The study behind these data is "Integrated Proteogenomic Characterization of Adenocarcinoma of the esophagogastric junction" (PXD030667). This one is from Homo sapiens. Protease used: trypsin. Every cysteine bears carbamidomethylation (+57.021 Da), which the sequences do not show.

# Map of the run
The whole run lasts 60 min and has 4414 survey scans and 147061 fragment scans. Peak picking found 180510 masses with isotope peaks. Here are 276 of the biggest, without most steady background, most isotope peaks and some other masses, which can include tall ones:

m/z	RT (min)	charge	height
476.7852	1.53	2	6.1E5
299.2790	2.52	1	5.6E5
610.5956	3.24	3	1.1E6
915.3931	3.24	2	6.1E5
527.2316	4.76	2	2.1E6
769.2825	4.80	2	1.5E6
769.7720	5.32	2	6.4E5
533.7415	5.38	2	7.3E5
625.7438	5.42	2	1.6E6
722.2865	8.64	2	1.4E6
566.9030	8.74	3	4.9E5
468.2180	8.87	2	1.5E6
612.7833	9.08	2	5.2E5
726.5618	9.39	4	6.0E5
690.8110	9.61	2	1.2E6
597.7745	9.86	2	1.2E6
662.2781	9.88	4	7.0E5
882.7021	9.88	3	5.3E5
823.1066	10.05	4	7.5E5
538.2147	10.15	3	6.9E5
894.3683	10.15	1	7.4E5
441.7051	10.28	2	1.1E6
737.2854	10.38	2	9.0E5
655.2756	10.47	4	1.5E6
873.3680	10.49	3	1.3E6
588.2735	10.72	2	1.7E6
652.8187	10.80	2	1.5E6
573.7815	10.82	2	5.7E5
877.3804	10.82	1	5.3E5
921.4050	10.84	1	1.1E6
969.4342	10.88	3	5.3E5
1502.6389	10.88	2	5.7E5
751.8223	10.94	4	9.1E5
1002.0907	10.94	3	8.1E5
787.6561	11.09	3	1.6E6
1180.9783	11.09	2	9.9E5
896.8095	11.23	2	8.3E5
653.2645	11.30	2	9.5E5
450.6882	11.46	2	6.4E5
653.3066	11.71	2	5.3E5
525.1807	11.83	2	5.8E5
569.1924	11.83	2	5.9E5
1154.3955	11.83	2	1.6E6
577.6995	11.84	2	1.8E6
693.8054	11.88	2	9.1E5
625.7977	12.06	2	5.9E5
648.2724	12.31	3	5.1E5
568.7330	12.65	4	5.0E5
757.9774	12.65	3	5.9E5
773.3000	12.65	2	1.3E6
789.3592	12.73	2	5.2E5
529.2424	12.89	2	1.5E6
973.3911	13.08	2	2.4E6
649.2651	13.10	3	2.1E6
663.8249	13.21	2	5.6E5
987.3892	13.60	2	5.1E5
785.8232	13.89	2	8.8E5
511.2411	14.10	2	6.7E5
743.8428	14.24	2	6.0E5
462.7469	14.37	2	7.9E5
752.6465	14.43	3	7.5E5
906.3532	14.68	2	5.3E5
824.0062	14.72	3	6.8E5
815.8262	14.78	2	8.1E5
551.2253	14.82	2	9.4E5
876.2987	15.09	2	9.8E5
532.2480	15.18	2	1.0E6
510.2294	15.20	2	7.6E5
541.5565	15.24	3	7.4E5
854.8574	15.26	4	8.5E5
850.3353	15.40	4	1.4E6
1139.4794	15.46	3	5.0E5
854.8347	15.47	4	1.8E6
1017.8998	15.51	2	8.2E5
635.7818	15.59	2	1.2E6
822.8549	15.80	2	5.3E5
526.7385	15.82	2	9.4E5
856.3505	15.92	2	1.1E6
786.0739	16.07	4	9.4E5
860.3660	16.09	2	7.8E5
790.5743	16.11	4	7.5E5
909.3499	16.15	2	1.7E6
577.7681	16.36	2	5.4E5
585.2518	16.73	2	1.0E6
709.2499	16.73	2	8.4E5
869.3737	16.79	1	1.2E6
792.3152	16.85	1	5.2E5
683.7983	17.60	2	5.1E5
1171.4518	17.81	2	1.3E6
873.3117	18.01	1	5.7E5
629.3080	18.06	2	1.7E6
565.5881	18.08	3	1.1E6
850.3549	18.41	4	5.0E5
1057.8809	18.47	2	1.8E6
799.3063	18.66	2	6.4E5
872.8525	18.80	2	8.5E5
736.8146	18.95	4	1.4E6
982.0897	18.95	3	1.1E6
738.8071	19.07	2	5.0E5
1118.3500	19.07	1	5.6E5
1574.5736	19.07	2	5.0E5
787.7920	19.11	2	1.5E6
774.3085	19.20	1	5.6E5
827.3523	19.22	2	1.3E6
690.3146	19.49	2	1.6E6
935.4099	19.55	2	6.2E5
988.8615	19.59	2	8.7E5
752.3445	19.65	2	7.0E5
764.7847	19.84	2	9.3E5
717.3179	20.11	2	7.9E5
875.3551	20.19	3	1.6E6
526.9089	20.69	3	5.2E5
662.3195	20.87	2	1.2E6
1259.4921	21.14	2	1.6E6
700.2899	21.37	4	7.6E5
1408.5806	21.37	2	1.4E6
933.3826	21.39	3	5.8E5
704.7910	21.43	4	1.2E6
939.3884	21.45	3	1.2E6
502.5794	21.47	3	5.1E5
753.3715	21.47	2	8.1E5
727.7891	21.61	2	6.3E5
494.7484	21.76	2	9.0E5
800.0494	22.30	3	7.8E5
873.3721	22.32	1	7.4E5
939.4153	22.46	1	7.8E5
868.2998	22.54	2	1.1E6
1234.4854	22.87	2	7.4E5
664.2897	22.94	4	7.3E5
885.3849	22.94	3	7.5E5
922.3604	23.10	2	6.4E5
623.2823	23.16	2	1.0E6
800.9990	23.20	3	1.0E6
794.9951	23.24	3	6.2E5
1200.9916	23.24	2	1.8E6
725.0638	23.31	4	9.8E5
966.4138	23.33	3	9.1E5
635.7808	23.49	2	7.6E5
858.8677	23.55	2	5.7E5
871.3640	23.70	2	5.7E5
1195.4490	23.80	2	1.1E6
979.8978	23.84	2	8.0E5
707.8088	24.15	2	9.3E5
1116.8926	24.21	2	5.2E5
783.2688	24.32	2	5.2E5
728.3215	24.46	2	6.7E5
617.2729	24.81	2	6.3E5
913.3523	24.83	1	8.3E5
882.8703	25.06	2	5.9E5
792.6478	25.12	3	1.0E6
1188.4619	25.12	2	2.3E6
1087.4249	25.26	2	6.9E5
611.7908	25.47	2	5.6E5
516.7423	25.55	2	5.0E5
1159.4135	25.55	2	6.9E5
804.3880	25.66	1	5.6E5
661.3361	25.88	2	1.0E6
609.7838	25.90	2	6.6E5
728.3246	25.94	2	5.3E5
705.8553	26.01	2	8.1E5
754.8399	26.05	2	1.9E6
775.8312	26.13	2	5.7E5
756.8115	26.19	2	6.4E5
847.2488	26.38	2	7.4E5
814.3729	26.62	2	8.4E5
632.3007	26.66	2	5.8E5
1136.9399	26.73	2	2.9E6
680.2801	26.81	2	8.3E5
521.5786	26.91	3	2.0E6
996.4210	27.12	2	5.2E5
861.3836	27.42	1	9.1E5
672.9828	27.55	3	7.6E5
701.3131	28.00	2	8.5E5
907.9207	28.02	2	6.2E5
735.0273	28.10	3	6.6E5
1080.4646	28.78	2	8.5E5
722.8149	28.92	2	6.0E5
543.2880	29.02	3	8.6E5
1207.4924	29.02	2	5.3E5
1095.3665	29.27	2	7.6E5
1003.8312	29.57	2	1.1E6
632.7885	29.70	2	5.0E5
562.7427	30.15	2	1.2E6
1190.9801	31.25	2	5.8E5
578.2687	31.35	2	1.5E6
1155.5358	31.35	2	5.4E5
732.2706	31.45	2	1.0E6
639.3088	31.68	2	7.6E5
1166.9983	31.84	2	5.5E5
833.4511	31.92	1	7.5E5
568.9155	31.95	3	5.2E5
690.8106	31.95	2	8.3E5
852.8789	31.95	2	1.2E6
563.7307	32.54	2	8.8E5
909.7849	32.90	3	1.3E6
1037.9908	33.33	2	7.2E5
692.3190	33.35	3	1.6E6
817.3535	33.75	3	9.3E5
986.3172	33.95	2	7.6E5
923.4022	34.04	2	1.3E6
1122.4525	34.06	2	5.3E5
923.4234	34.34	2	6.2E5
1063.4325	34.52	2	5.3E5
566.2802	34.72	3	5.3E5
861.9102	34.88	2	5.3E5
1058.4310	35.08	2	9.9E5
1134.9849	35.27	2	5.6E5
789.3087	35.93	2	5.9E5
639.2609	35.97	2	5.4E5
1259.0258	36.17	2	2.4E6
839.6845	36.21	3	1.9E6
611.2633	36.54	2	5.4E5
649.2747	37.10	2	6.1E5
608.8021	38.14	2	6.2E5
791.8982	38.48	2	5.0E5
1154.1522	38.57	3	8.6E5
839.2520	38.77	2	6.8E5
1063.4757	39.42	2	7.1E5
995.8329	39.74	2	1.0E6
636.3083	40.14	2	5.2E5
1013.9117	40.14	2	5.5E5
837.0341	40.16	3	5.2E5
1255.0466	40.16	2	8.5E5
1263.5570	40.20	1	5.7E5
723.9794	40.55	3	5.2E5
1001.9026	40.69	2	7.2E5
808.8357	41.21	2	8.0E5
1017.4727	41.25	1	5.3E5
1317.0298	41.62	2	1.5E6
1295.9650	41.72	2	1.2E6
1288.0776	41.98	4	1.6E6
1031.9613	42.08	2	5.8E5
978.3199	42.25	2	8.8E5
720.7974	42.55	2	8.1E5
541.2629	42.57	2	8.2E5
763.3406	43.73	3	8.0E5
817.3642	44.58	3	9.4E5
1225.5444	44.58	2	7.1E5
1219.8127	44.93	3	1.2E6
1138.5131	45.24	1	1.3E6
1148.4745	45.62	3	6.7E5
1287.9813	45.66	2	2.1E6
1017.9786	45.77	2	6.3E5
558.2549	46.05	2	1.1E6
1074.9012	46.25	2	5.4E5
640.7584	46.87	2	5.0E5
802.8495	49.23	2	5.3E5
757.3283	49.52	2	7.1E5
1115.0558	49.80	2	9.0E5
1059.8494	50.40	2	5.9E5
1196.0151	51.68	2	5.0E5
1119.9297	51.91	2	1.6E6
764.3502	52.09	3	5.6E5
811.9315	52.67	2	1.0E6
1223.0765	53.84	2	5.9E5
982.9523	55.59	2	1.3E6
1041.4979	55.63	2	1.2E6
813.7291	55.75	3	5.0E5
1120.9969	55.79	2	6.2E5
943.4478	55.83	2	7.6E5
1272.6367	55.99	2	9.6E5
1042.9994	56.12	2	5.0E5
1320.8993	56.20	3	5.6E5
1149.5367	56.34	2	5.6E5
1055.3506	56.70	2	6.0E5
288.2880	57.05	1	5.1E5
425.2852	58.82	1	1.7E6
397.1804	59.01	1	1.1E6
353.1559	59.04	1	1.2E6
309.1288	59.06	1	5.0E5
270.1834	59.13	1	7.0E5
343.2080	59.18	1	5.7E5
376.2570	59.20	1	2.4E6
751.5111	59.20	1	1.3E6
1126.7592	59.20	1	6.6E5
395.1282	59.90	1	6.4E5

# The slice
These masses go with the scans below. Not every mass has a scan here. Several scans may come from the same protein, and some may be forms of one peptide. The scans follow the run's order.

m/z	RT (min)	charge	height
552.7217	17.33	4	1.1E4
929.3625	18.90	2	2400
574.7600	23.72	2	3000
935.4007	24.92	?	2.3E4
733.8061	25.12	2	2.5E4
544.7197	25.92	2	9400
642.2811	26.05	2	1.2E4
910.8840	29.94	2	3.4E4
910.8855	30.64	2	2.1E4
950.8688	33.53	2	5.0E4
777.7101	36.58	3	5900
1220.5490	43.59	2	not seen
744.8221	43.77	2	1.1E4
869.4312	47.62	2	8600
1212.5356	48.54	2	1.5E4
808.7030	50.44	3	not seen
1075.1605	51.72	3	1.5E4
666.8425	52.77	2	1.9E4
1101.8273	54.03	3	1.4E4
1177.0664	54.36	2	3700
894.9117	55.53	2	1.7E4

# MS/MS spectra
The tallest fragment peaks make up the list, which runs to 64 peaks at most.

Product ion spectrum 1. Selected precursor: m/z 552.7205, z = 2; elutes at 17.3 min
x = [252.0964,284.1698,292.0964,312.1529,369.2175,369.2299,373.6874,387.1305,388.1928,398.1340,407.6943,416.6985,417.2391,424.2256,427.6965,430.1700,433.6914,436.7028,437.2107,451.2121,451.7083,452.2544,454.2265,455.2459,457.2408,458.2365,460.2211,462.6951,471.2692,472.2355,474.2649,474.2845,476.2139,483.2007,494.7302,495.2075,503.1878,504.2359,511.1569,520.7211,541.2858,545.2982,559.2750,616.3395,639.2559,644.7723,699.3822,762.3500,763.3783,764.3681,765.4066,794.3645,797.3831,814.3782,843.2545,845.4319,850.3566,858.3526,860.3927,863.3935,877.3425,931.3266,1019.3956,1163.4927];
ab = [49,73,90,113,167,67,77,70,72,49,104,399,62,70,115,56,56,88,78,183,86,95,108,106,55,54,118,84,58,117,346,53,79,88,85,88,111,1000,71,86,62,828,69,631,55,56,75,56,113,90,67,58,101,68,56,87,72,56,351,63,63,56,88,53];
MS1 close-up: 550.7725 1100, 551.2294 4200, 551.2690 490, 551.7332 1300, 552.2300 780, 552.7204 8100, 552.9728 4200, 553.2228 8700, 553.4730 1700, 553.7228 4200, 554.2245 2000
Assignment: SSS[Phospho]M[Oxidation]AAGLER, probability 0.70 or SS[Phospho]SM[Oxidation]AAGLER, probability 0.20 or S[Phospho]SSM[Oxidation]AAGLER, probability 0.10
Same sequence; the site is what is uncertain.
Peak assignments for the leading candidate:
y8-H3PO4^2+	416.6985
y3	417.2391
y4-NH3	457.2408
y9-H3PO4^2+	460.2211
y4	474.2649
precursor-CH4SO^2+	520.7211
y5	545.2982
y6	616.3395
y7	763.3783

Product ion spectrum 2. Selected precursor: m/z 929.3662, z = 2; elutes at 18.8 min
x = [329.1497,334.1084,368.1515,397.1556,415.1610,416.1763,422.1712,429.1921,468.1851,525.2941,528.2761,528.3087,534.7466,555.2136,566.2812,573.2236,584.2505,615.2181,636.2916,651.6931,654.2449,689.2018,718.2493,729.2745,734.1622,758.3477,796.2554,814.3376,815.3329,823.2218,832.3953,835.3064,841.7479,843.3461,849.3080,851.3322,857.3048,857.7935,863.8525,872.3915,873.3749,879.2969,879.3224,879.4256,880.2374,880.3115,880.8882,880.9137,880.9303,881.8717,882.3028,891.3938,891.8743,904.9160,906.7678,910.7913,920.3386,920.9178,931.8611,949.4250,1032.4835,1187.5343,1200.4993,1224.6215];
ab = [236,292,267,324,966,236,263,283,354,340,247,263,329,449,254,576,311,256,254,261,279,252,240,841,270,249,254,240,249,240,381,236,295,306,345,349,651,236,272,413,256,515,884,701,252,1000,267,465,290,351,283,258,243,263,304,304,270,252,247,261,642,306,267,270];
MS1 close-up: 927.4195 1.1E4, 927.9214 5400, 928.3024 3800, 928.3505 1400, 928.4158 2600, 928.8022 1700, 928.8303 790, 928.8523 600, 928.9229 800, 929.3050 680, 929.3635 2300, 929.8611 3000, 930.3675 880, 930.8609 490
Assignment: NDGQASSS[Phospho]PPSESMGQAK, probability 0.40 or NDGQASS[Phospho]SPPSESMGQAK, probability 0.10
Same sequence; the site is what is uncertain.
Peak assignments for the leading candidate:
b4	415.1610
b5-H2O	468.1851
b6-H2O	555.2136
b6	573.2236
b8-H3PO4	729.2745
y12-H3PO4	1187.5343

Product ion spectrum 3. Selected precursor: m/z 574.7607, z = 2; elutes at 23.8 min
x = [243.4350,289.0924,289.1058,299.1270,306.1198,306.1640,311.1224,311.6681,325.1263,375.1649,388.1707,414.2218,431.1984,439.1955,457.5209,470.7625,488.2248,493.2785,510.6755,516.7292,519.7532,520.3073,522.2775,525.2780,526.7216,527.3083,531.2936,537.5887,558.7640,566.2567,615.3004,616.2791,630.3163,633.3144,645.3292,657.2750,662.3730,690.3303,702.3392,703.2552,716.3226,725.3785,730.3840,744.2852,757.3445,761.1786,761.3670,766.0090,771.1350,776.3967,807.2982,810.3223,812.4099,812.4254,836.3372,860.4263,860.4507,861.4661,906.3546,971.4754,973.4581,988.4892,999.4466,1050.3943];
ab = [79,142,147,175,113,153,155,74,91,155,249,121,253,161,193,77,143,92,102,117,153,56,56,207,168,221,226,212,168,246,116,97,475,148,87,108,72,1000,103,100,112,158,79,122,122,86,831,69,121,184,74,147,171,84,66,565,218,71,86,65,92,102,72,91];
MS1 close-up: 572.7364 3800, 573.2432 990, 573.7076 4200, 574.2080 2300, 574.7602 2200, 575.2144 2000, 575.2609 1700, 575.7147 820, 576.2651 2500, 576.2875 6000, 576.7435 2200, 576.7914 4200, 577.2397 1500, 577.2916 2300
Assignment: CQVAGWGSQR, probability 0.90
Peak assignments:
b2	289.0924
b3	388.1707
precursor-NH3^2+	566.2567
y5-H2O	615.3004
y5-NH3	616.2791
y5	633.3144
y6	690.3303
y7	761.3670
y8	860.4263
y9-NH3	971.4754
y9	988.4892

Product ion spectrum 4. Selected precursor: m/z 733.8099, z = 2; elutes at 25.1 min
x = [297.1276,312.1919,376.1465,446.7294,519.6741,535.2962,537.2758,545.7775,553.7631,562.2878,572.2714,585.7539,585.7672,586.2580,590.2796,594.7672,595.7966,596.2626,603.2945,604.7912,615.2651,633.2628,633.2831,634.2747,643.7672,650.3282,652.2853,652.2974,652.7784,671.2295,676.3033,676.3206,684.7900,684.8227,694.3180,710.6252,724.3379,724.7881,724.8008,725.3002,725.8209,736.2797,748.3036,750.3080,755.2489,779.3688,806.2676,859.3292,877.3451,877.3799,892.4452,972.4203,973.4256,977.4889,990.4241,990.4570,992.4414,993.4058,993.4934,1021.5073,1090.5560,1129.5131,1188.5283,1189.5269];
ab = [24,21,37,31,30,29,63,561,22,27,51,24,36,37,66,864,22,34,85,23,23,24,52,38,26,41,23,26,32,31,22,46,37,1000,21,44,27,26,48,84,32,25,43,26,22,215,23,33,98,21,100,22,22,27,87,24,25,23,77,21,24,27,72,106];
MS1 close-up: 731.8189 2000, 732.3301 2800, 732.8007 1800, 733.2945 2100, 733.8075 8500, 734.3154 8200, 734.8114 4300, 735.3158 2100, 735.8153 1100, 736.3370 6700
Assignment: YDPTIEDS[Phospho]YRK, probability 0.99
Peak assignments:
internal-PTI	312.1919
b3	376.1465
y7-H3PO4^2+	446.7294
y4-H3PO4	535.2962
y9-H3PO4^2+	545.7775
a5	562.2878
b5-H2O	572.2714
y9-H2O^2+	585.7672
y9-NH3^2+	586.2580
b5	590.2796
y9^2+	594.7672
y10-H3PO4^2+	603.2945
y4-H2O	615.2651
y4	633.2831
y10-NH3^2+	643.7672
y5-H3PO4	650.3282
y10^2+	652.2853
precursor-H3PO4^2+	684.8227
precursor-H2O^2+	724.8008
precursor-NH3^2+	725.3002
y5	748.3036
y6-H3PO4	779.3688
y6-H2O	859.3292
y6	877.3451
y7-H3PO4	892.4452
y7-H2O	972.4203
y7-H2O M+1	973.4256
y7	990.4241
y8-H3PO4	993.4934
y9-H3PO4	1090.5560
y9	1188.5283

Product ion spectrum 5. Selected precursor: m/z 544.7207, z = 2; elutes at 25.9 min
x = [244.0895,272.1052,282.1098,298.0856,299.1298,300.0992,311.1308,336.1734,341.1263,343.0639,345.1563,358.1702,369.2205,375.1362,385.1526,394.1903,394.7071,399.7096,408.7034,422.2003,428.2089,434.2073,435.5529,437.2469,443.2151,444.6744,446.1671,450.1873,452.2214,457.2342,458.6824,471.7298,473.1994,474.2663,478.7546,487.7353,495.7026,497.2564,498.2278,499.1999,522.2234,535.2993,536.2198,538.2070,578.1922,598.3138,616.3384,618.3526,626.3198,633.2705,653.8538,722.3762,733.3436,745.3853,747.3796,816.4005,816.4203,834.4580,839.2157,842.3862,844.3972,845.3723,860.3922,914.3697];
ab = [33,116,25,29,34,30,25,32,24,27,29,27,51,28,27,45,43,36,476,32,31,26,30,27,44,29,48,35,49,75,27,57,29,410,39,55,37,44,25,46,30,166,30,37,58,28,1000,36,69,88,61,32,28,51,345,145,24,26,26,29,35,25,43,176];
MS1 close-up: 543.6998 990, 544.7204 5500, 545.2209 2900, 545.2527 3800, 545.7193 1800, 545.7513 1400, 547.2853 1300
Assignment: SSS[Phospho]MAAGLER, probability 0.99
Peak assignments:
b3-H3PO4	244.0895
b4-H3PO4	375.1362
y8-H3PO4^2+	408.7034
b5-H3PO4	446.1671
y9-H3PO4^2+	452.2214
y4-NH3	457.2342
y4	474.2663
precursor-NH3^2+	536.2198
y6	616.3384
y7	747.3796
y8-H3PO4	816.4005
y8	914.3697

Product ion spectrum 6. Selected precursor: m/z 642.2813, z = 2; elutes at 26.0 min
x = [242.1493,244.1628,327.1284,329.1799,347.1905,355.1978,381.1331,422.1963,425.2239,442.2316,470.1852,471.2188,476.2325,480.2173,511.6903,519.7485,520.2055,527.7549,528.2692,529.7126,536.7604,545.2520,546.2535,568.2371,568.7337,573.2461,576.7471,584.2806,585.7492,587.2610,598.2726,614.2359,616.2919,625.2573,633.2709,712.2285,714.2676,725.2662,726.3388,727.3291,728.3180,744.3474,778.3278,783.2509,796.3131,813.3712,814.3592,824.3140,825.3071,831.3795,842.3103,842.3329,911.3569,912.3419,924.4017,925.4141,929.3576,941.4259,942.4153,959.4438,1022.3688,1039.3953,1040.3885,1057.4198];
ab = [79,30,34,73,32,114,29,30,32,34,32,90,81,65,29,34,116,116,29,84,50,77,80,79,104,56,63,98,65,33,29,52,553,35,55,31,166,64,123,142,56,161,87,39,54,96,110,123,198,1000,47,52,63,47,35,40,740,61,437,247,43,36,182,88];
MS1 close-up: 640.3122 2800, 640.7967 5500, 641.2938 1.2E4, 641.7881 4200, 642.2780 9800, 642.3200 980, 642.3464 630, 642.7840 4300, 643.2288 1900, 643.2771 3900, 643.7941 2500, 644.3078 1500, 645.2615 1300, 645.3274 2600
Assignment: [Acetyl]-ALQSQAS[Phospho]EEAK, probability 0.99
Peak assignments:
internal-LQ	242.1493
y3-H2O	329.1799
y3	347.1905
b3	355.1978
b4	442.2316
y4	476.2325
y9-H3PO4^2+	480.2173
y9-H2O^2+	520.2055
y10-H3PO4^2+	536.7604
y5-H3PO4	545.2520
y10-H2O^2+	576.7471
y10^2+	585.7492
y6-H3PO4	616.2919
precursor-H2O^2+	633.2709
y6	714.2676
y7-H3PO4	744.3474
y7-H2O	824.3140
y7-NH3	825.3071
y8-H3PO4	831.3795
y7	842.3329
y8-H2O	911.3569
y8-NH3	912.3419
y8	929.3576
y9-H3PO4	959.4438
y9-H2O	1039.3953
y9-NH3	1040.3885
y9	1057.4198

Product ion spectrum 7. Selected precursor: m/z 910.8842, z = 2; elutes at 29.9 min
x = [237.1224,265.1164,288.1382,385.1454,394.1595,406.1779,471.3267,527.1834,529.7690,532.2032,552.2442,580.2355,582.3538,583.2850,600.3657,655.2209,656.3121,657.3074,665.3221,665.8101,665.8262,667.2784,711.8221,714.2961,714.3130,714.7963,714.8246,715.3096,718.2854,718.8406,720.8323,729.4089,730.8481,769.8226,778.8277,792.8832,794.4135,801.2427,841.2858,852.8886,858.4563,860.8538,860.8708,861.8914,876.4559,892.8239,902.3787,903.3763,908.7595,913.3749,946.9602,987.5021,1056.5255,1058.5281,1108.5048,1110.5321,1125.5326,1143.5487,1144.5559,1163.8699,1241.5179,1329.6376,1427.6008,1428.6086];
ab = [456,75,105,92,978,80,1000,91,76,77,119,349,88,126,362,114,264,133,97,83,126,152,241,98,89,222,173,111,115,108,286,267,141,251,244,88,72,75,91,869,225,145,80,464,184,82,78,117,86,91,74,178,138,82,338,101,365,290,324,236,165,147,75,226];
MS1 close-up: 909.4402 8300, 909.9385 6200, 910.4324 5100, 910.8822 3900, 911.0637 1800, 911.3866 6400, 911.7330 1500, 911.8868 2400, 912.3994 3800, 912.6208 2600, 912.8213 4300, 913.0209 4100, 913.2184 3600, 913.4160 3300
Assignment: TYEWSS[Phospho]EEEEPVKK, probability 0.95
Peak assignments:
a2	237.1224
b2	265.1164
b3	394.1595
y4	471.3267
a4	552.2442
b4	580.2355
y5-H2O	582.3538
y5	600.3657
y11-H3PO4^2+	665.3221
y11-H3PO4^2+ M+1	665.8262
b5	667.2784
y11^2+	714.3130
y6	729.4089
y12-H2O^2+	769.8226
y12^2+	778.8277
y7	858.4563
precursor-H3PO4^2+	861.8914
precursor-NH3^2+	902.3787
y8	987.5021
y9-H3PO4	1056.5255
y10-H3PO4	1143.5487
y10-H3PO4 M+1	1144.5559
y10	1241.5179
y11-H3PO4	1329.6376
y11	1427.6008

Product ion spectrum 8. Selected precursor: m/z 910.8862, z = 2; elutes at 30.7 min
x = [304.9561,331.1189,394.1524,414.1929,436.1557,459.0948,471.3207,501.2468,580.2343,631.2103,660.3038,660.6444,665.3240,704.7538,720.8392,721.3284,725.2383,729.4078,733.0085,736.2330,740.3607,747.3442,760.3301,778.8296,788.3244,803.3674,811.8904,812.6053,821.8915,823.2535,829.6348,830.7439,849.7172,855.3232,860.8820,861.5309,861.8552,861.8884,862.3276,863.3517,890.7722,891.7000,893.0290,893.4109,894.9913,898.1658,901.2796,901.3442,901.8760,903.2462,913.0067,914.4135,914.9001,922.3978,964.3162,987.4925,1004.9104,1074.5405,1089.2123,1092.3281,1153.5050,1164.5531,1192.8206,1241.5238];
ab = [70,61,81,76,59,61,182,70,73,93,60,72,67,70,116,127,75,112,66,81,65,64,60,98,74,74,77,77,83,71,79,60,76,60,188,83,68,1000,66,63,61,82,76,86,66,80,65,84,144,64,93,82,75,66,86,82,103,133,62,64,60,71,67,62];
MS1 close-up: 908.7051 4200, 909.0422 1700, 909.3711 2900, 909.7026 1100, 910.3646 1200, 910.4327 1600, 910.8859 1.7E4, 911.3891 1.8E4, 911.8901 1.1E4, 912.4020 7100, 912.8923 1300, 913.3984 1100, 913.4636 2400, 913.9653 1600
The same precursor as scan 7. A modification may sit on another residue here, which would move the fragments between the two sites. The peaks in common include scan 7's b3, b4, y4, y6, y8, y10 and y12^2+.
Assignment: TYEWS[Phospho]SEEEEPVKK, probability 0.90 or TYEWSS[Phospho]EEEEPVKK, probability 0.10
Same sequence; the site is what is uncertain.
Peak assignments for the leading candidate:
b3	394.1524
y4	471.3207
b4	580.2343
y11-H3PO4^2+	665.3240
y6	729.4078
y12^2+	778.8296
precursor-H3PO4^2+	861.8884
precursor-H2O^2+	901.8760
y8	987.4925
y9	1074.5405
b8	1092.3281
y10	1241.5238

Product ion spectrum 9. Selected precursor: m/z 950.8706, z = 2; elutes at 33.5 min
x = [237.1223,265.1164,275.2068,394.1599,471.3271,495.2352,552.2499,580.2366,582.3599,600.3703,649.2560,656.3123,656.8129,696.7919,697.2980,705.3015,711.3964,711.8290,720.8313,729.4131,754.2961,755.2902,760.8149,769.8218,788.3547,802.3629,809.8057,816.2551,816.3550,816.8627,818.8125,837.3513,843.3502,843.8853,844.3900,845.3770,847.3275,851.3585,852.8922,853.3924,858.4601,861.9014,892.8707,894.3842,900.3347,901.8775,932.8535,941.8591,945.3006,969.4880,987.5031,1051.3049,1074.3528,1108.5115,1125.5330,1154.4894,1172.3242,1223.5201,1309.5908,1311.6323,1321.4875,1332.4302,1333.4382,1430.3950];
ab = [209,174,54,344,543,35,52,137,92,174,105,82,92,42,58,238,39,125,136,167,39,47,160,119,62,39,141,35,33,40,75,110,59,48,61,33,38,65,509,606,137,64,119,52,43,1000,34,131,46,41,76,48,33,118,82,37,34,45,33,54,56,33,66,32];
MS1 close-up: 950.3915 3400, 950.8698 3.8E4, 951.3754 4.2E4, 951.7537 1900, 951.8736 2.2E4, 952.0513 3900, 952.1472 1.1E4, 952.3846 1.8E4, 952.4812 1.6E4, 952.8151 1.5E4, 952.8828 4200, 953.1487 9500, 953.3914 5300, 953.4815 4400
Against scan 8, this peptide measures about 79.97 Da heavier. Recurring here: scan 8's b3, b4, y4, y6 and y8. Shifted by that mass, divided by the ion's charge: that scan's y9 to 1154.4894, y10 to 1321.4875, y12^2+ to 818.8125.
Assignment: TYEWS[Phospho]S[Phospho]EEEEPVKK, probability 0.99
Peak assignments:
a2	237.1223
b2	265.1164
y2	275.2068
b3	394.1599
y4	471.3271
b4	580.2366
y5-H2O	582.3599
y5	600.3703
b5-H3PO4	649.2560
y11-H3PO4^2+	705.3015
y6-H2O	711.3964
y6	729.4131
y11^2+	754.2961
y12-H3PO4^2+	769.8218
y12-H2O^2+	809.8057
b6-H3PO4	816.2551
y12^2+	818.8125
y13-H3PO4^2+	851.3585
y7	858.4601
y13^2+	900.3347
precursor-H3PO4^2+	901.8775
precursor-H2O^2+	941.8591
b7-H3PO4	945.3006
y8-H2O	969.4880
y8	987.5031
b8-H3PO4	1074.3528
y9	1154.4894
b8	1172.3242
y10-H3PO4	1223.5201
y10	1321.4875
b10-H3PO4	1332.4302
b10	1430.3950

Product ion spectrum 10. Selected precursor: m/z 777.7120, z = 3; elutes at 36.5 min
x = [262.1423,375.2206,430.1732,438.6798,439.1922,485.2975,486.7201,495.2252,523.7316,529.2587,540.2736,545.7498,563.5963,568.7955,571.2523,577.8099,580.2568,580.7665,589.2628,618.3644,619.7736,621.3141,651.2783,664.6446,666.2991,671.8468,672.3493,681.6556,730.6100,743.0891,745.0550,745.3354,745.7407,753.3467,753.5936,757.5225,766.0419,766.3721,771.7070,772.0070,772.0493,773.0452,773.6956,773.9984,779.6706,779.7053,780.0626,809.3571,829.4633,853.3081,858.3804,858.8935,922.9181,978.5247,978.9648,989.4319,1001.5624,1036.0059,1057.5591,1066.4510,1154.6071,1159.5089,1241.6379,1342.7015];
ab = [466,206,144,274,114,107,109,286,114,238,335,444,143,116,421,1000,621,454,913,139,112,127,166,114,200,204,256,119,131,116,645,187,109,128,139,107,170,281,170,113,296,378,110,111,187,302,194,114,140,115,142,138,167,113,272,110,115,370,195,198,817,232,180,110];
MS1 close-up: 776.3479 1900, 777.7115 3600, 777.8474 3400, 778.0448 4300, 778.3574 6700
Assignment: KDS[Phospho]LGAHSITSPGGNNVQLIDK, probability 0.75 or KDSLGAHS[Phospho]ITSPGGNNVQLIDK, probability 0.15
Same sequence; the site is what is uncertain.
Peak assignments for the leading candidate:
y2	262.1423
y3	375.2206
b8-NH3^2+	430.1732
b8^2+	438.6798
b9-NH3^2+	486.7201
b9^2+	495.2252
b11-H3PO4^2+	540.2736
b10^2+	545.7498
y11-H2O^2+	568.7955
y11^2+	577.8099
b11-H2O^2+	580.2568
b11^2+	589.2628
y12^2+	621.3141
b13^2+	666.2991
y13^2+	671.8468
y13^2+ M+1	672.3493
precursor-H3PO4^3+	745.0550
precursor-H2O^3+	771.7070
precursor-NH3^3+	772.0493
y7	829.4633
b17^2+	858.3804
b19^2+	978.9648
b9	989.4319
y20-NH3^2+	1036.0059
y10	1057.5591
y11	1154.6071
b11-H2O	1159.5089
y12	1241.6379
y13	1342.7015

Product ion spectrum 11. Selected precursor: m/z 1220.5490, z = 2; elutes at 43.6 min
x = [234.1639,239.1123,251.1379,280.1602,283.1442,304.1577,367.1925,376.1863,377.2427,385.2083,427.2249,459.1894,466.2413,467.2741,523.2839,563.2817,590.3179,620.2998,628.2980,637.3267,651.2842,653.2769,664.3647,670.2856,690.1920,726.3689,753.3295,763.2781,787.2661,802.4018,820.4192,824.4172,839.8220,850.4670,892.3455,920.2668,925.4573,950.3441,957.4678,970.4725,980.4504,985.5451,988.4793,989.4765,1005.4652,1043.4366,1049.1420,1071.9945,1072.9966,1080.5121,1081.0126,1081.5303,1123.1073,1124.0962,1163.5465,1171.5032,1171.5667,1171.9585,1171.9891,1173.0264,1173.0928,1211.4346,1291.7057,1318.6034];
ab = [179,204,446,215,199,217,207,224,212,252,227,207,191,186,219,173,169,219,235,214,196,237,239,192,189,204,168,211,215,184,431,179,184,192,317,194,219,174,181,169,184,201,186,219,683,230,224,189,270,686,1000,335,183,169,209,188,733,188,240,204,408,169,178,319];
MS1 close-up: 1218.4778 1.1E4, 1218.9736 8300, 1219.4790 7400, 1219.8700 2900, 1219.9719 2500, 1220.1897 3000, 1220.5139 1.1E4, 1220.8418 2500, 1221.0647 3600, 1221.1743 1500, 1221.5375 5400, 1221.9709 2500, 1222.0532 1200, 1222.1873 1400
Assignment: S[Phospho]LPSPSLSSSVQGQGPVTM[Oxidation]EAER, probability 0.55 or SLPSPSLSSS[Phospho]VQGQGPVTM[Oxidation]EAER, probability 0.15 or SLPSPSLSS[Phospho]SVQGQGPVTM[Oxidation]EAER, probability 0.10 or SLPSPSLS[Phospho]SSVQGQGPVTM[Oxidation]EAER, probability 0.05
Same sequence; the site is what is uncertain.
Peak assignments for the leading candidate:
b3-H3PO4	280.1602
y2	304.1577
b4-H3PO4	367.1925
internal-SPSL	385.2083
y5	651.2842
b7-H3PO4	664.3647
b10-H3PO4	925.4573
y19^2+	988.4793
y9	1005.4652
y21-NH3^2+	1071.9945
y21^2+	1080.5121
y21^2+ M+1	1081.0126
precursor-H3PO4^2+	1171.5667
y12	1318.6034

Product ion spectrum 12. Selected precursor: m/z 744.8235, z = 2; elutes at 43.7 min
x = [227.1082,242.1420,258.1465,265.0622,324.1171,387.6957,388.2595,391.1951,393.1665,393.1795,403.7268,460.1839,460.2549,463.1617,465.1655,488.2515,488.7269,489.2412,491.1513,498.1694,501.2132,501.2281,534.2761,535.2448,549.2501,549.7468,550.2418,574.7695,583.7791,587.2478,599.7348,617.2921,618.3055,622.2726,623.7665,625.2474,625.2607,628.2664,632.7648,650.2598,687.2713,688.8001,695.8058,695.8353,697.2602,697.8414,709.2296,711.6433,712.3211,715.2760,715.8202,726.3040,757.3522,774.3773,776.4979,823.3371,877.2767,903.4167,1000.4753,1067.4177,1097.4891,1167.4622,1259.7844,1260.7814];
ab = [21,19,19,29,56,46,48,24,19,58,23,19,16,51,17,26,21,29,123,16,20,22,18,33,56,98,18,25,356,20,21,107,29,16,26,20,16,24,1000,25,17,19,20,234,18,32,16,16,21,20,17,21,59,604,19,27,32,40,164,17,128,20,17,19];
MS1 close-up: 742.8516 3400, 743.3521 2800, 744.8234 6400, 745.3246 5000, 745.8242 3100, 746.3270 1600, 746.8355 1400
Assignment: [Gln->pyro-Glu]-QLPS[Phospho]PEPCEIQK, probability 0.99
Peak assignments:
y2-NH3	258.1465
y6^2+	387.6957
y3	388.2595
b4-H3PO4	391.1951
b5-H3PO4	488.2515
internal-PS[Phospho]PE	491.1513
y9-H3PO4^2+	535.2448
y10-H3PO4^2+	583.7791
b6-H3PO4	617.2921
y10-H2O^2+	623.7665
y10^2+	632.7648
a6	687.2713
precursor-H3PO4^2+	695.8353
b6-H2O	697.2602
b6	715.2760
y6-NH3	757.3522
y6	774.3773
y7	903.4167
y8	1000.4753
y9	1167.4622

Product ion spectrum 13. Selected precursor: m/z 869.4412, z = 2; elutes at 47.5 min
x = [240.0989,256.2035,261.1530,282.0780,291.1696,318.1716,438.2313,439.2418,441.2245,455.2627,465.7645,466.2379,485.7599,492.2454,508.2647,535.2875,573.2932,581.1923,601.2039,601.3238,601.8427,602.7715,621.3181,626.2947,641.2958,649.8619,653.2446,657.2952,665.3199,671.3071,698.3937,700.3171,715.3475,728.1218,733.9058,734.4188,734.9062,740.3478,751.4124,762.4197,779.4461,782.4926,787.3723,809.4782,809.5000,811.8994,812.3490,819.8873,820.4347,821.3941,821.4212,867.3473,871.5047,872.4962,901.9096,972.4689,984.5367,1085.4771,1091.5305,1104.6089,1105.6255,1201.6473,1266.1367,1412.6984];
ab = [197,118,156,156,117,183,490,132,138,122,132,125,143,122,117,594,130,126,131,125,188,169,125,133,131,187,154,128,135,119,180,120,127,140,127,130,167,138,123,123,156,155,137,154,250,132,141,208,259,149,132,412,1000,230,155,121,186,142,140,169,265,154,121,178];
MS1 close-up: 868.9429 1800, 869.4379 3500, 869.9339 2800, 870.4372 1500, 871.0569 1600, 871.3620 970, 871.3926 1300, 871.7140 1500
Assignment: VKDT[Phospho]EDVPMILVGNK, probability 0.90
Peak assignments:
y2	261.1530
y3	318.1716
internal-PMIL	455.2627
b5	653.2446
b14-H2O^2+	787.3723
y14^2+	819.8873
precursor-H3PO4^2+	820.4347
b7	867.3473
y8	871.5047
y13-H3PO4	1412.6984

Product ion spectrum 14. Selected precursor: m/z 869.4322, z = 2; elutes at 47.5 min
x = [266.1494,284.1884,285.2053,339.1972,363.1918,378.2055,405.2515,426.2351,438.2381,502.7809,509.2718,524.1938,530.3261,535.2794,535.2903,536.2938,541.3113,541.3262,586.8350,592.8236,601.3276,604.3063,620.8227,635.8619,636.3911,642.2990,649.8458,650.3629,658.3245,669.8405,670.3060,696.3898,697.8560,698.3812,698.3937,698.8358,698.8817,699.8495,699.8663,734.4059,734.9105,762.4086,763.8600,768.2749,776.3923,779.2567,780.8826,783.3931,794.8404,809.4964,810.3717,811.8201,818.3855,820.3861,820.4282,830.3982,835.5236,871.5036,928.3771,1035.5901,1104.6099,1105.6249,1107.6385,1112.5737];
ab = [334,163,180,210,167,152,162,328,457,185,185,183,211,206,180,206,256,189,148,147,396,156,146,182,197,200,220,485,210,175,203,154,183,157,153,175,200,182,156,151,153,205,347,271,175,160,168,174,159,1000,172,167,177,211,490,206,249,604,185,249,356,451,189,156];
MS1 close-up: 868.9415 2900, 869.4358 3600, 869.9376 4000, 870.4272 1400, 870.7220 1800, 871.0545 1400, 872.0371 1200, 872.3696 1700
Assignment: VKDT[Phospho]EDVPMILVGNK, probability 0.90
Peak assignments:
b4-H3PO4	426.2351
y5	530.3261
b6-H3PO4	670.3060
b6	768.2749
precursor-H3PO4^2+	820.4282
y8	871.5036

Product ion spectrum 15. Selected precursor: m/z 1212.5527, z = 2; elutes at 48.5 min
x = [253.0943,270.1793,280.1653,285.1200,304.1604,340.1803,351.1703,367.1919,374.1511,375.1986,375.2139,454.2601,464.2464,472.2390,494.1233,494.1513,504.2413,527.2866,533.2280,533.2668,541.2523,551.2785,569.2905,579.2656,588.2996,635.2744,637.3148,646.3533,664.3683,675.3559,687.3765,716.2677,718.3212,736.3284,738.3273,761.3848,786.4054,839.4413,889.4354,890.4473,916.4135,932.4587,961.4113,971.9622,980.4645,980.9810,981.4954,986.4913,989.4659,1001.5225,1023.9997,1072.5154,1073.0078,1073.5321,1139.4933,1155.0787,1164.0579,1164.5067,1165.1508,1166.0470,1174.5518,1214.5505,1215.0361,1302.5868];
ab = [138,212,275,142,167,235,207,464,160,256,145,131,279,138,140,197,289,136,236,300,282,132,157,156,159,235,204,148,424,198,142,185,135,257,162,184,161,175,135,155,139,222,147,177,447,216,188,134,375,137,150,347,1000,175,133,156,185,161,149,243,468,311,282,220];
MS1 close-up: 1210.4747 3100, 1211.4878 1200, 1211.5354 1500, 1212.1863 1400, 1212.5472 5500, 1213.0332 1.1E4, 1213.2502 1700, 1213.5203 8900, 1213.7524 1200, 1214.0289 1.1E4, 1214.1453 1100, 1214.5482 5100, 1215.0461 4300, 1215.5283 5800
Assignment: S[Phospho]LPSPSLSSSVQGQGPVTMEAER, probability 0.60 or SLPSPSLSSS[Phospho]VQGQGPVTMEAER, probability 0.10 or SLPSPSLSS[Phospho]SVQGQGPVTMEAER, probability 0.10 or SLPS[Phospho]PSLSSSVQGQGPVTMEAER, probability 0.10
Same sequence; the site is what is uncertain.
Peak assignments for the leading candidate:
a2	253.0943
b3-H3PO4	280.1653
y2	304.1604
b4-H3PO4	367.1919
y3	375.1986
b5-H3PO4	464.2464
internal-PSLSS	472.2390
y4	504.2413
b6-H3PO4	551.2785
internal-PSPSLS	569.2905
y11-NH3^2+	579.2656
y5	635.2744
b7-H3PO4	664.3683
y6-H2O	718.3212
y6	736.3284
y8	932.4587
y19-NH3^2+	971.9622
y19^2+	980.4645
y9	989.4659
y20^2+	1023.9997
y21^2+	1072.5154
y11	1174.5518
y12	1302.5868

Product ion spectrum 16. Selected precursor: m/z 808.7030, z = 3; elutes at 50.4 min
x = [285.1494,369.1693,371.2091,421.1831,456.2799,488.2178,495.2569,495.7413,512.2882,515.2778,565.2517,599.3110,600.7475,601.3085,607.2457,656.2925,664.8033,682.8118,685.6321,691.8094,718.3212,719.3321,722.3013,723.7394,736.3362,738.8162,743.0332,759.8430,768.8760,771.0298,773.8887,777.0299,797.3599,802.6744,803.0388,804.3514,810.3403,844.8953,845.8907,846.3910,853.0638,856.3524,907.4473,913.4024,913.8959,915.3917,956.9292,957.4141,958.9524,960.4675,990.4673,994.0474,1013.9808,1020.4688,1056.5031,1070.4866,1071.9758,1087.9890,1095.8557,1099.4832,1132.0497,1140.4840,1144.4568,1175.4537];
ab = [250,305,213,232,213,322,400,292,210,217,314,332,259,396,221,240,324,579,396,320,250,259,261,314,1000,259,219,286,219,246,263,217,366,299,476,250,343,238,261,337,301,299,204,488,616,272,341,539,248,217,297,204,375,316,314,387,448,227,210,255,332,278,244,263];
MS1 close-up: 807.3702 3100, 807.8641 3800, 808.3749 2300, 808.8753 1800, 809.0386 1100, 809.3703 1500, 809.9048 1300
Assignment: SLPS[Phospho]PSLSSSVQGQGPVTMEAER, probability 0.15 or S[Phospho]LPSPSLSSSVQGQGPVTMEAER, probability 0.10 or LSAEEMGLVAQHPS[Phospho]AFDRVMR, probability 0.10 or SLPSPSLSSS[Phospho]VQGQGPVTMEAER, probability 0.10
Peak assignments for the leading candidate:
y6-H2O	718.3212
y6	736.3362
precursor-NH3^3+	803.0388

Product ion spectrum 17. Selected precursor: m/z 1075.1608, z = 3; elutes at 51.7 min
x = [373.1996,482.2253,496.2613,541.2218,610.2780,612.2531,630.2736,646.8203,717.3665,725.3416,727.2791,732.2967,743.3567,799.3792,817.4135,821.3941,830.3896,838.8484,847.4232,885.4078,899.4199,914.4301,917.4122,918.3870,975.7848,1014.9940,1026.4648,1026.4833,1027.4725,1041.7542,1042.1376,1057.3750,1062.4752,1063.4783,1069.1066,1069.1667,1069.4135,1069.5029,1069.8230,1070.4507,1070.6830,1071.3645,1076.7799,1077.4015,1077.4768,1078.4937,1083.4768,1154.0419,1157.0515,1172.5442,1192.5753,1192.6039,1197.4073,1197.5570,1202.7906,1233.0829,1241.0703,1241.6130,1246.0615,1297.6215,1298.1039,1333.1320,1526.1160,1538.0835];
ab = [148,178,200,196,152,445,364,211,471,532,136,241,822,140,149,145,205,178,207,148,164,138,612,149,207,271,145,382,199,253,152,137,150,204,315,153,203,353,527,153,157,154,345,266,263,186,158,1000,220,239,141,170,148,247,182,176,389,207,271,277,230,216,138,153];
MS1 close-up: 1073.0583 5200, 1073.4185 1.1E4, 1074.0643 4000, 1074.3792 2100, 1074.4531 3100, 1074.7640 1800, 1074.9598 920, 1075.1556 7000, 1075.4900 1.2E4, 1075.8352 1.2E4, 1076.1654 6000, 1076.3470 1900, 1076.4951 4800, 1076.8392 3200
Assignment: EGLSGDALSSPSAPEPVVGTPDDKLDADY[Phospho]IK, probability 0.50 or EGLSGDALSSPSAPEPVVGT[Phospho]PDDKLDADYIK, probability 0.10
Same sequence; the site is what is uncertain.
Peak assignments for the leading candidate:
internal-PSAPE	482.2253
b6-H2O	541.2218
b7	630.2736
b8-H2O	725.3416
b8	743.3567
b9	830.3896
b10	917.4122
y18^2+	1026.4833
precursor-H2O^3+	1069.1667
precursor-NH3^3+	1069.5029
b24^2+	1154.0419
b13	1172.5442
y22^2+	1197.5570
y23^2+	1241.0703
y24^2+	1297.6215
y25^2+	1333.1320

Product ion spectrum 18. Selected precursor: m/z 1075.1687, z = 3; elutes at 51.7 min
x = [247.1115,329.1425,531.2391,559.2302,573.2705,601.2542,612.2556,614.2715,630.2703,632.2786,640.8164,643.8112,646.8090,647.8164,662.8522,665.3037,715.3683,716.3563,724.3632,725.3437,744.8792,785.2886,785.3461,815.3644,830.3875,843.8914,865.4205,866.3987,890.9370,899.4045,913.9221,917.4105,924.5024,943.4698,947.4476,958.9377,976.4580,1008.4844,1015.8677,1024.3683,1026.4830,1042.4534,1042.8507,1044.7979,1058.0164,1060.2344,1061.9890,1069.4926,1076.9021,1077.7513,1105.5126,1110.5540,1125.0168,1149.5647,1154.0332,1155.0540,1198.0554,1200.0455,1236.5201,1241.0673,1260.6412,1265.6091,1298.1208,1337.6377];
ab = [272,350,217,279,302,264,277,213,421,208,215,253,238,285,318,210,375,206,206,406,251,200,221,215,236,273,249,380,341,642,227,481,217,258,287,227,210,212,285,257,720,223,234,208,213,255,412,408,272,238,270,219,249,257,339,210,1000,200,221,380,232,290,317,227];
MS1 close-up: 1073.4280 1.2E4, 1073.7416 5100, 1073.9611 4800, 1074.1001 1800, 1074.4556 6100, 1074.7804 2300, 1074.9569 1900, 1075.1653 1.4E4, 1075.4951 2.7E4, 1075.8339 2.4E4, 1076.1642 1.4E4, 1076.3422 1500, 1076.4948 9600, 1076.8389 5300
Assignment: EGLSGDALSSPSAPEPVVGTPDDKLDADY[Phospho]IK, probability 0.80 or EGLSGDALSSPSAPEPVVGT[Phospho]PDDKLDADYIK, probability 0.05
Same sequence; the site is what is uncertain.
Peak assignments for the leading candidate:
a6	531.2391
b6	559.2302
b7-H2O	612.2556
b7	630.2703
b8-H2O	725.3437
y14^2+	815.3644
b9	830.3875
b10-H2O	899.4045
b10	917.4105
y18^2+	1026.4830
y19^2+	1061.9890
precursor-NH3^3+	1069.4926
y20^2+	1105.5126
b24^2+	1154.0332
y23^2+	1241.0673

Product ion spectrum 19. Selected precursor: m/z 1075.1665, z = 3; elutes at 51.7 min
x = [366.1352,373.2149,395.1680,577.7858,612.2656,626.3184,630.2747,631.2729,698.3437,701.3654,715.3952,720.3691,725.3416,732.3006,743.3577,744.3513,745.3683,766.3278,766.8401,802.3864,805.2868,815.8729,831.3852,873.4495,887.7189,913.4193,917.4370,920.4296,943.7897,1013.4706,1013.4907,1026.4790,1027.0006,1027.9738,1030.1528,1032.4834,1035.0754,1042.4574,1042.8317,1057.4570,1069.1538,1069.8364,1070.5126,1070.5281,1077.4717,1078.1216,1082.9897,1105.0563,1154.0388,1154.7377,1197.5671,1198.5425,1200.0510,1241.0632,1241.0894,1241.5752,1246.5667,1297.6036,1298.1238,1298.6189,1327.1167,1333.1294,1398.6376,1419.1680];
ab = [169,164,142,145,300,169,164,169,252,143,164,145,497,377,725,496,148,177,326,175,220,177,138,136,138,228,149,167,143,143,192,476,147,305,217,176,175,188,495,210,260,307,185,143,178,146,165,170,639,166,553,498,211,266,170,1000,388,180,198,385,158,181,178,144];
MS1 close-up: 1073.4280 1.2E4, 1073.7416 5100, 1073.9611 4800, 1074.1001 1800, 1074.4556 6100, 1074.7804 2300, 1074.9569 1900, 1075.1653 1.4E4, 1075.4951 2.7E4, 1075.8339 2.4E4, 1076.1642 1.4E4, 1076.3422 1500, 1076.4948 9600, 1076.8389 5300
Assignment: EGLSGDALSSPSAPEPVVGTPDDKLDADY[Phospho]IK, probability 0.50 or EGLSGDALSSPSAPEPVVGT[Phospho]PDDKLDADYIK, probability 0.35
Same sequence; the site is what is uncertain.
Peak assignments for the leading candidate:
b7-H2O	612.2656
b7	630.2747
b8-H2O	725.3416
b8	743.3577
y16^2+	913.4193
b10	917.4370
y18^2+	1026.4790
precursor-H2O^3+	1069.1538
b24^2+	1154.0388
y22^2+	1197.5671
y23^2+	1241.0632
y24^2+	1297.6036
y25^2+	1333.1294
b15	1398.6376
y27^2+	1419.1680

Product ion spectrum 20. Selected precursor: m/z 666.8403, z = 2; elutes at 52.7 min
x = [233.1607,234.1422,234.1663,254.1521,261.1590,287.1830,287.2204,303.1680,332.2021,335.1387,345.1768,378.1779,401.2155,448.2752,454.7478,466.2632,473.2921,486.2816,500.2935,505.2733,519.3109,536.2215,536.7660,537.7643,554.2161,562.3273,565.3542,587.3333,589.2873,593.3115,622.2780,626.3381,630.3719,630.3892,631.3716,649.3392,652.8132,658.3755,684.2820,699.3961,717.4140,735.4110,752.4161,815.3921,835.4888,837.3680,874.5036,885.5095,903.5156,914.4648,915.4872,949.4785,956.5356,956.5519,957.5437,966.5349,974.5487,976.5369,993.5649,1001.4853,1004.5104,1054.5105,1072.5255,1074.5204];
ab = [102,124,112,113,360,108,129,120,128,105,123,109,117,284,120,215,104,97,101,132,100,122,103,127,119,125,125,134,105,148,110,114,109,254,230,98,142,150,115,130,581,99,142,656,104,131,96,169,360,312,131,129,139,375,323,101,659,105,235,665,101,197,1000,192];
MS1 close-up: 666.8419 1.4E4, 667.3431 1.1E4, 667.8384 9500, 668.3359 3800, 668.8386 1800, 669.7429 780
Assignment: FLASVST[Phospho]VLTSK, probability 0.75 or FLASVS[Phospho]TVLTSK, probability 0.15
Same sequence; the site is what is uncertain.
Peak assignments for the leading candidate:
a2	233.1607
y2	234.1422
b2	261.1590
b3	332.2021
internal-ASVS	345.1768
b4-H2O	401.2155
y4	448.2752
b5-H2O	500.2935
y10^2+	536.7660
y11^2+	593.3115
y6-H3PO4	630.3892
y7-H3PO4	717.4140
y7	815.3921
y9-H3PO4	903.5156
y8	914.4648
y10-H3PO4	974.5487
y9	1001.4853
y10-H2O	1054.5105
y10	1072.5255

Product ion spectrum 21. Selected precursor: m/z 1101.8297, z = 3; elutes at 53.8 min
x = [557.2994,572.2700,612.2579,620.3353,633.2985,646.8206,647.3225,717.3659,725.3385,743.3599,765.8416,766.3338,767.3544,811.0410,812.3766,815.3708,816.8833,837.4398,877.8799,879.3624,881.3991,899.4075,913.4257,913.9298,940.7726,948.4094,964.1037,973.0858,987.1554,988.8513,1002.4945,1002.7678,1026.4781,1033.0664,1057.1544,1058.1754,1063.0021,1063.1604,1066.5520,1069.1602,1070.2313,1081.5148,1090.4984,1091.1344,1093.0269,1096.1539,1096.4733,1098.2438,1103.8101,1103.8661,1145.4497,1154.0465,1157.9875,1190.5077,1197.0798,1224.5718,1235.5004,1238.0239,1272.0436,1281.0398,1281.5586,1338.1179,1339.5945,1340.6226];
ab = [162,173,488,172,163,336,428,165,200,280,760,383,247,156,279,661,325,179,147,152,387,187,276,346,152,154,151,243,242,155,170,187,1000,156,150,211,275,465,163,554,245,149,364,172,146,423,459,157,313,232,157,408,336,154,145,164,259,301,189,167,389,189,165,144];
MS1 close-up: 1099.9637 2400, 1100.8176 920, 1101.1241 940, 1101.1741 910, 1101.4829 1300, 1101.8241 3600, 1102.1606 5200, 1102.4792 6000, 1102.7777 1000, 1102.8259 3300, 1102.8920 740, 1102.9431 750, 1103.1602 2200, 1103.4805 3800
Assignment: EGLSGDALSS[Phospho]PSAPEPVVGT[Phospho]PDDKLDADYIK, probability 0.60 or EGLSGDALS[Phospho]SPSAPEPVVGT[Phospho]PDDKLDADYIK, probability 0.10 or EGLS[Phospho]GDALSSPSAPEPVVGT[Phospho]PDDKLDADYIK, probability 0.10 or EGLSGDALSS[Phospho]PSAPEPVVGTPDDKLDADY[Phospho]IK, probability 0.05
Same sequence; the site is what is uncertain.
Peak assignments for the leading candidate:
b7-H2O	612.2579
y11^2+	646.8206
y11^2+ M+1	647.3225
b8-H2O	725.3385
b8	743.3599
y13^2+	765.8416
b9-H2O	812.3766
y14^2+	815.3708
y7	837.4398
b10-H3PO4	899.4075
y16^2+	913.4257
y16^2+ M+1	913.9298
y18^2+	1026.4781
precursor-H3PO4^3+	1069.1602
precursor-NH3^3+	1096.1539
y21^2+	1154.0465
y23-H2O^2+	1272.0436
y23^2+	1281.0398
b25-H2O^2+	1281.5586

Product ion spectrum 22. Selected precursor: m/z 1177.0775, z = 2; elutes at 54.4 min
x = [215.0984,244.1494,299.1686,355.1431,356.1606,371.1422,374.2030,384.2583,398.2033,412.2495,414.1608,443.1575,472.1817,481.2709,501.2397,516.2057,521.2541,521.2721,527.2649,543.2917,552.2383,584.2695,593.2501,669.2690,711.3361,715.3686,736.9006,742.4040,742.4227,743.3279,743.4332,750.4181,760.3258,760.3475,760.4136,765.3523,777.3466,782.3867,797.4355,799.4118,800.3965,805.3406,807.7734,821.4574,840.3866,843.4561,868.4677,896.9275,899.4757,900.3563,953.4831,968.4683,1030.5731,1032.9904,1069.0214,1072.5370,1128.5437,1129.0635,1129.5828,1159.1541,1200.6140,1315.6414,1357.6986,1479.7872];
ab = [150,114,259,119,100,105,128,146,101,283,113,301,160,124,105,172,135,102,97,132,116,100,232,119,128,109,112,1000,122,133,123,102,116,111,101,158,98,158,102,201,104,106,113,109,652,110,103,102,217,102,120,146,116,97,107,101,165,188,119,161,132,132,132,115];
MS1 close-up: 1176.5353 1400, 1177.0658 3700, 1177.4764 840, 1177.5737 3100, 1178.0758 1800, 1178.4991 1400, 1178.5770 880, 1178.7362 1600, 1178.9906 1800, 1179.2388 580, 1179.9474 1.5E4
Assignment: AVQLMQQVASN[Deamidated]GATLPSALS[Phospho]ASK, probability 0.70 or AVQLMQQVASNGATLPSALSAS[Phospho]K as its M+1 isotope, probability 0.10 or AVQLMQQVASNGATLPSALS[Phospho]ASK as its M+1 isotope, probability 0.05
Peak assignments for the leading candidate:
b3	299.1686
y4-H3PO4	374.2030
a4	384.2583
b4	412.2495
y4	472.1817
b5	543.2917
y8-H3PO4	742.4040
y7	743.3279
b7-NH3	782.3867
b7	799.4118
y8	840.3866
y18-H2O^2+	896.9275
y9	953.4831
y15-H3PO4	1357.6986

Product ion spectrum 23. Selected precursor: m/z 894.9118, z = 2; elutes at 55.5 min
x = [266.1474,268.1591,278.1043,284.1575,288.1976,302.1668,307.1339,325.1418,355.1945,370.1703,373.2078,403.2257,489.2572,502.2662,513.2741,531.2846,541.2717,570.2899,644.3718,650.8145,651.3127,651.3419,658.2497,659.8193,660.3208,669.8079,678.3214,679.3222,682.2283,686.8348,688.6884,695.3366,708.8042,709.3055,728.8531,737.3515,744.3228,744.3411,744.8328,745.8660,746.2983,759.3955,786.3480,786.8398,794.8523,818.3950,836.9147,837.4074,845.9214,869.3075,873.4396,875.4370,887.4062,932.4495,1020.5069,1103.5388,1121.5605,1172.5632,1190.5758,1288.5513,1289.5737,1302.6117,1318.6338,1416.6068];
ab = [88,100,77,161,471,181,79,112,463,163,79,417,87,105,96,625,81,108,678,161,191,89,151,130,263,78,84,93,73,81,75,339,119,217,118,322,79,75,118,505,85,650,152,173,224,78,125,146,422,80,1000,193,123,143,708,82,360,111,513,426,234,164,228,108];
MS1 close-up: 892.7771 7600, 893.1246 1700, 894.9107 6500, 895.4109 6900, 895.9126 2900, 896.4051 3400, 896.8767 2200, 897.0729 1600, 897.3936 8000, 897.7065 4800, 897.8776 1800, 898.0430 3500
Assignment: SITAQS[Phospho]TFNDLQDLR, probability 0.95
Peak assignments:
b3-H2O	284.1575
y2	288.1976
b3	302.1668
b4-H2O	355.1945
b4	373.2078
y3	403.2257
y4-H2O	513.2741
y4	531.2846
b6-H3PO4	570.2899
y5	644.3718
y11-H3PO4^2+	659.8193
y12-H3PO4^2+	695.3366
y11^2+	708.8042
y12^2+	744.3228
y13-H3PO4^2+	745.8660
y6	759.3955
y13-NH3^2+	786.3480
y13^2+	794.8523
b8-H3PO4	818.3950
precursor-H3PO4^2+	845.9214
y7	873.4396
b9-H3PO4	932.4495
y8	1020.5069
y9-H2O	1103.5388
y9	1121.5605
y10-H3PO4	1190.5758
y10	1288.5513
y11-H3PO4	1318.6338
y11	1416.6068

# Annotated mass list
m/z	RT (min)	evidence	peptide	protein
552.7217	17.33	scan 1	SSS[Phospho]M[Oxidation]AAGLER (site uncertain)	BAIAP2
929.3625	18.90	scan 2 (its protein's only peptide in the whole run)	NDGQASSS[Phospho]PPSESMGQAK (only a guess)	SLX4IP, if the peptide is right (rests on one peptide)
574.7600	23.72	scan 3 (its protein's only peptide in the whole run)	CQVAGWGSQR	AZU1 (rests on one peptide)
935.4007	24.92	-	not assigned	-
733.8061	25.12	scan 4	YDPTIEDS[Phospho]YRK	RAP1A (or a close relative)
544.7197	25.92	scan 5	SSS[Phospho]MAAGLER	BAIAP2
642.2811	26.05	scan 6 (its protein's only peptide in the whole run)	[Acetyl]-ALQSQAS[Phospho]EEAK	SLC16A2 (rests on one peptide)
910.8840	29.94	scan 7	TYEWSS[Phospho]EEEEPVKK	ATL1
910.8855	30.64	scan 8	TYEWS[Phospho]SEEEEPVKK (site uncertain)	ATL1
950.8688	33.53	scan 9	TYEWS[Phospho]S[Phospho]EEEEPVKK	ATL1
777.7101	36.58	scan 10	KDS[Phospho]LGAHSITSPGGNNVQLIDK (site uncertain)	SEC14L1
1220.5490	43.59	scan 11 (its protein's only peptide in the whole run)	S[Phospho]LPSPSLSSSVQGQGPVTM[Oxidation]EAER (site uncertain)	SLA2 (rests on one peptide)
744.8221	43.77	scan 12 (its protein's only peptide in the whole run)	[Gln->pyro-Glu]-QLPS[Phospho]PEPCEIQK	MYSM1 (rests on one peptide)
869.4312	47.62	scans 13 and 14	VKDT[Phospho]EDVPMILVGNK	RAP1A
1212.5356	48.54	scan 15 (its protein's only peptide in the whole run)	S[Phospho]LPSPSLSSSVQGQGPVTMEAER (site uncertain)	SLA2 (rests on one peptide)
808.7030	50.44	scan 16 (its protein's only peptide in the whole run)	SLPS[Phospho]PSLSSSVQGQGPVTMEAER (only a guess)	SLA2, if the peptide is right (rests on one peptide)
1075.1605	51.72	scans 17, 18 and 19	EGLSGDALSSPSAPEPVVGTPDDKLDADY[Phospho]IK (site uncertain)	SEC14L1
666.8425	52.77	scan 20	FLASVST[Phospho]VLTSK (site uncertain)	HBA1 (or a close relative)
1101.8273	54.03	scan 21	EGLSGDALSS[Phospho]PSAPEPVVGT[Phospho]PDDKLDADYIK (site uncertain)	SEC14L1
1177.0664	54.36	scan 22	AVQLMQQVASN[Deamidated]GATLPSALS[Phospho]ASK (modification uncertain)	BAIAP2
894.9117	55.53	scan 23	SITAQS[Phospho]TFNDLQDLR	RAP1A (or a close relative)

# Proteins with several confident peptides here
- Scans 1, 5 and 22: 2 peptides of BAR/IMD domain-containing adapter protein 2 (BAIAP2, Q9UQB8). These scans cover residues 240-262 and 364-373 of its 552 residues.
- Scans 4, 13, 14 and 23: 3 peptides of Ras-related protein Rap-1A (RAP1A, P62834). These scans cover residues 32-42, 83-97 and 103-117 of its 184 residues. 2 of the peptides could also come from a close relative.
- Scans 10, 18, 19 and 21: 2 peptides of SEC14-like protein 1 (SEC14L1, Q92503). These scans cover residues 215-245 and 576-597 of its 715 residues. Scan 17 may belong here too.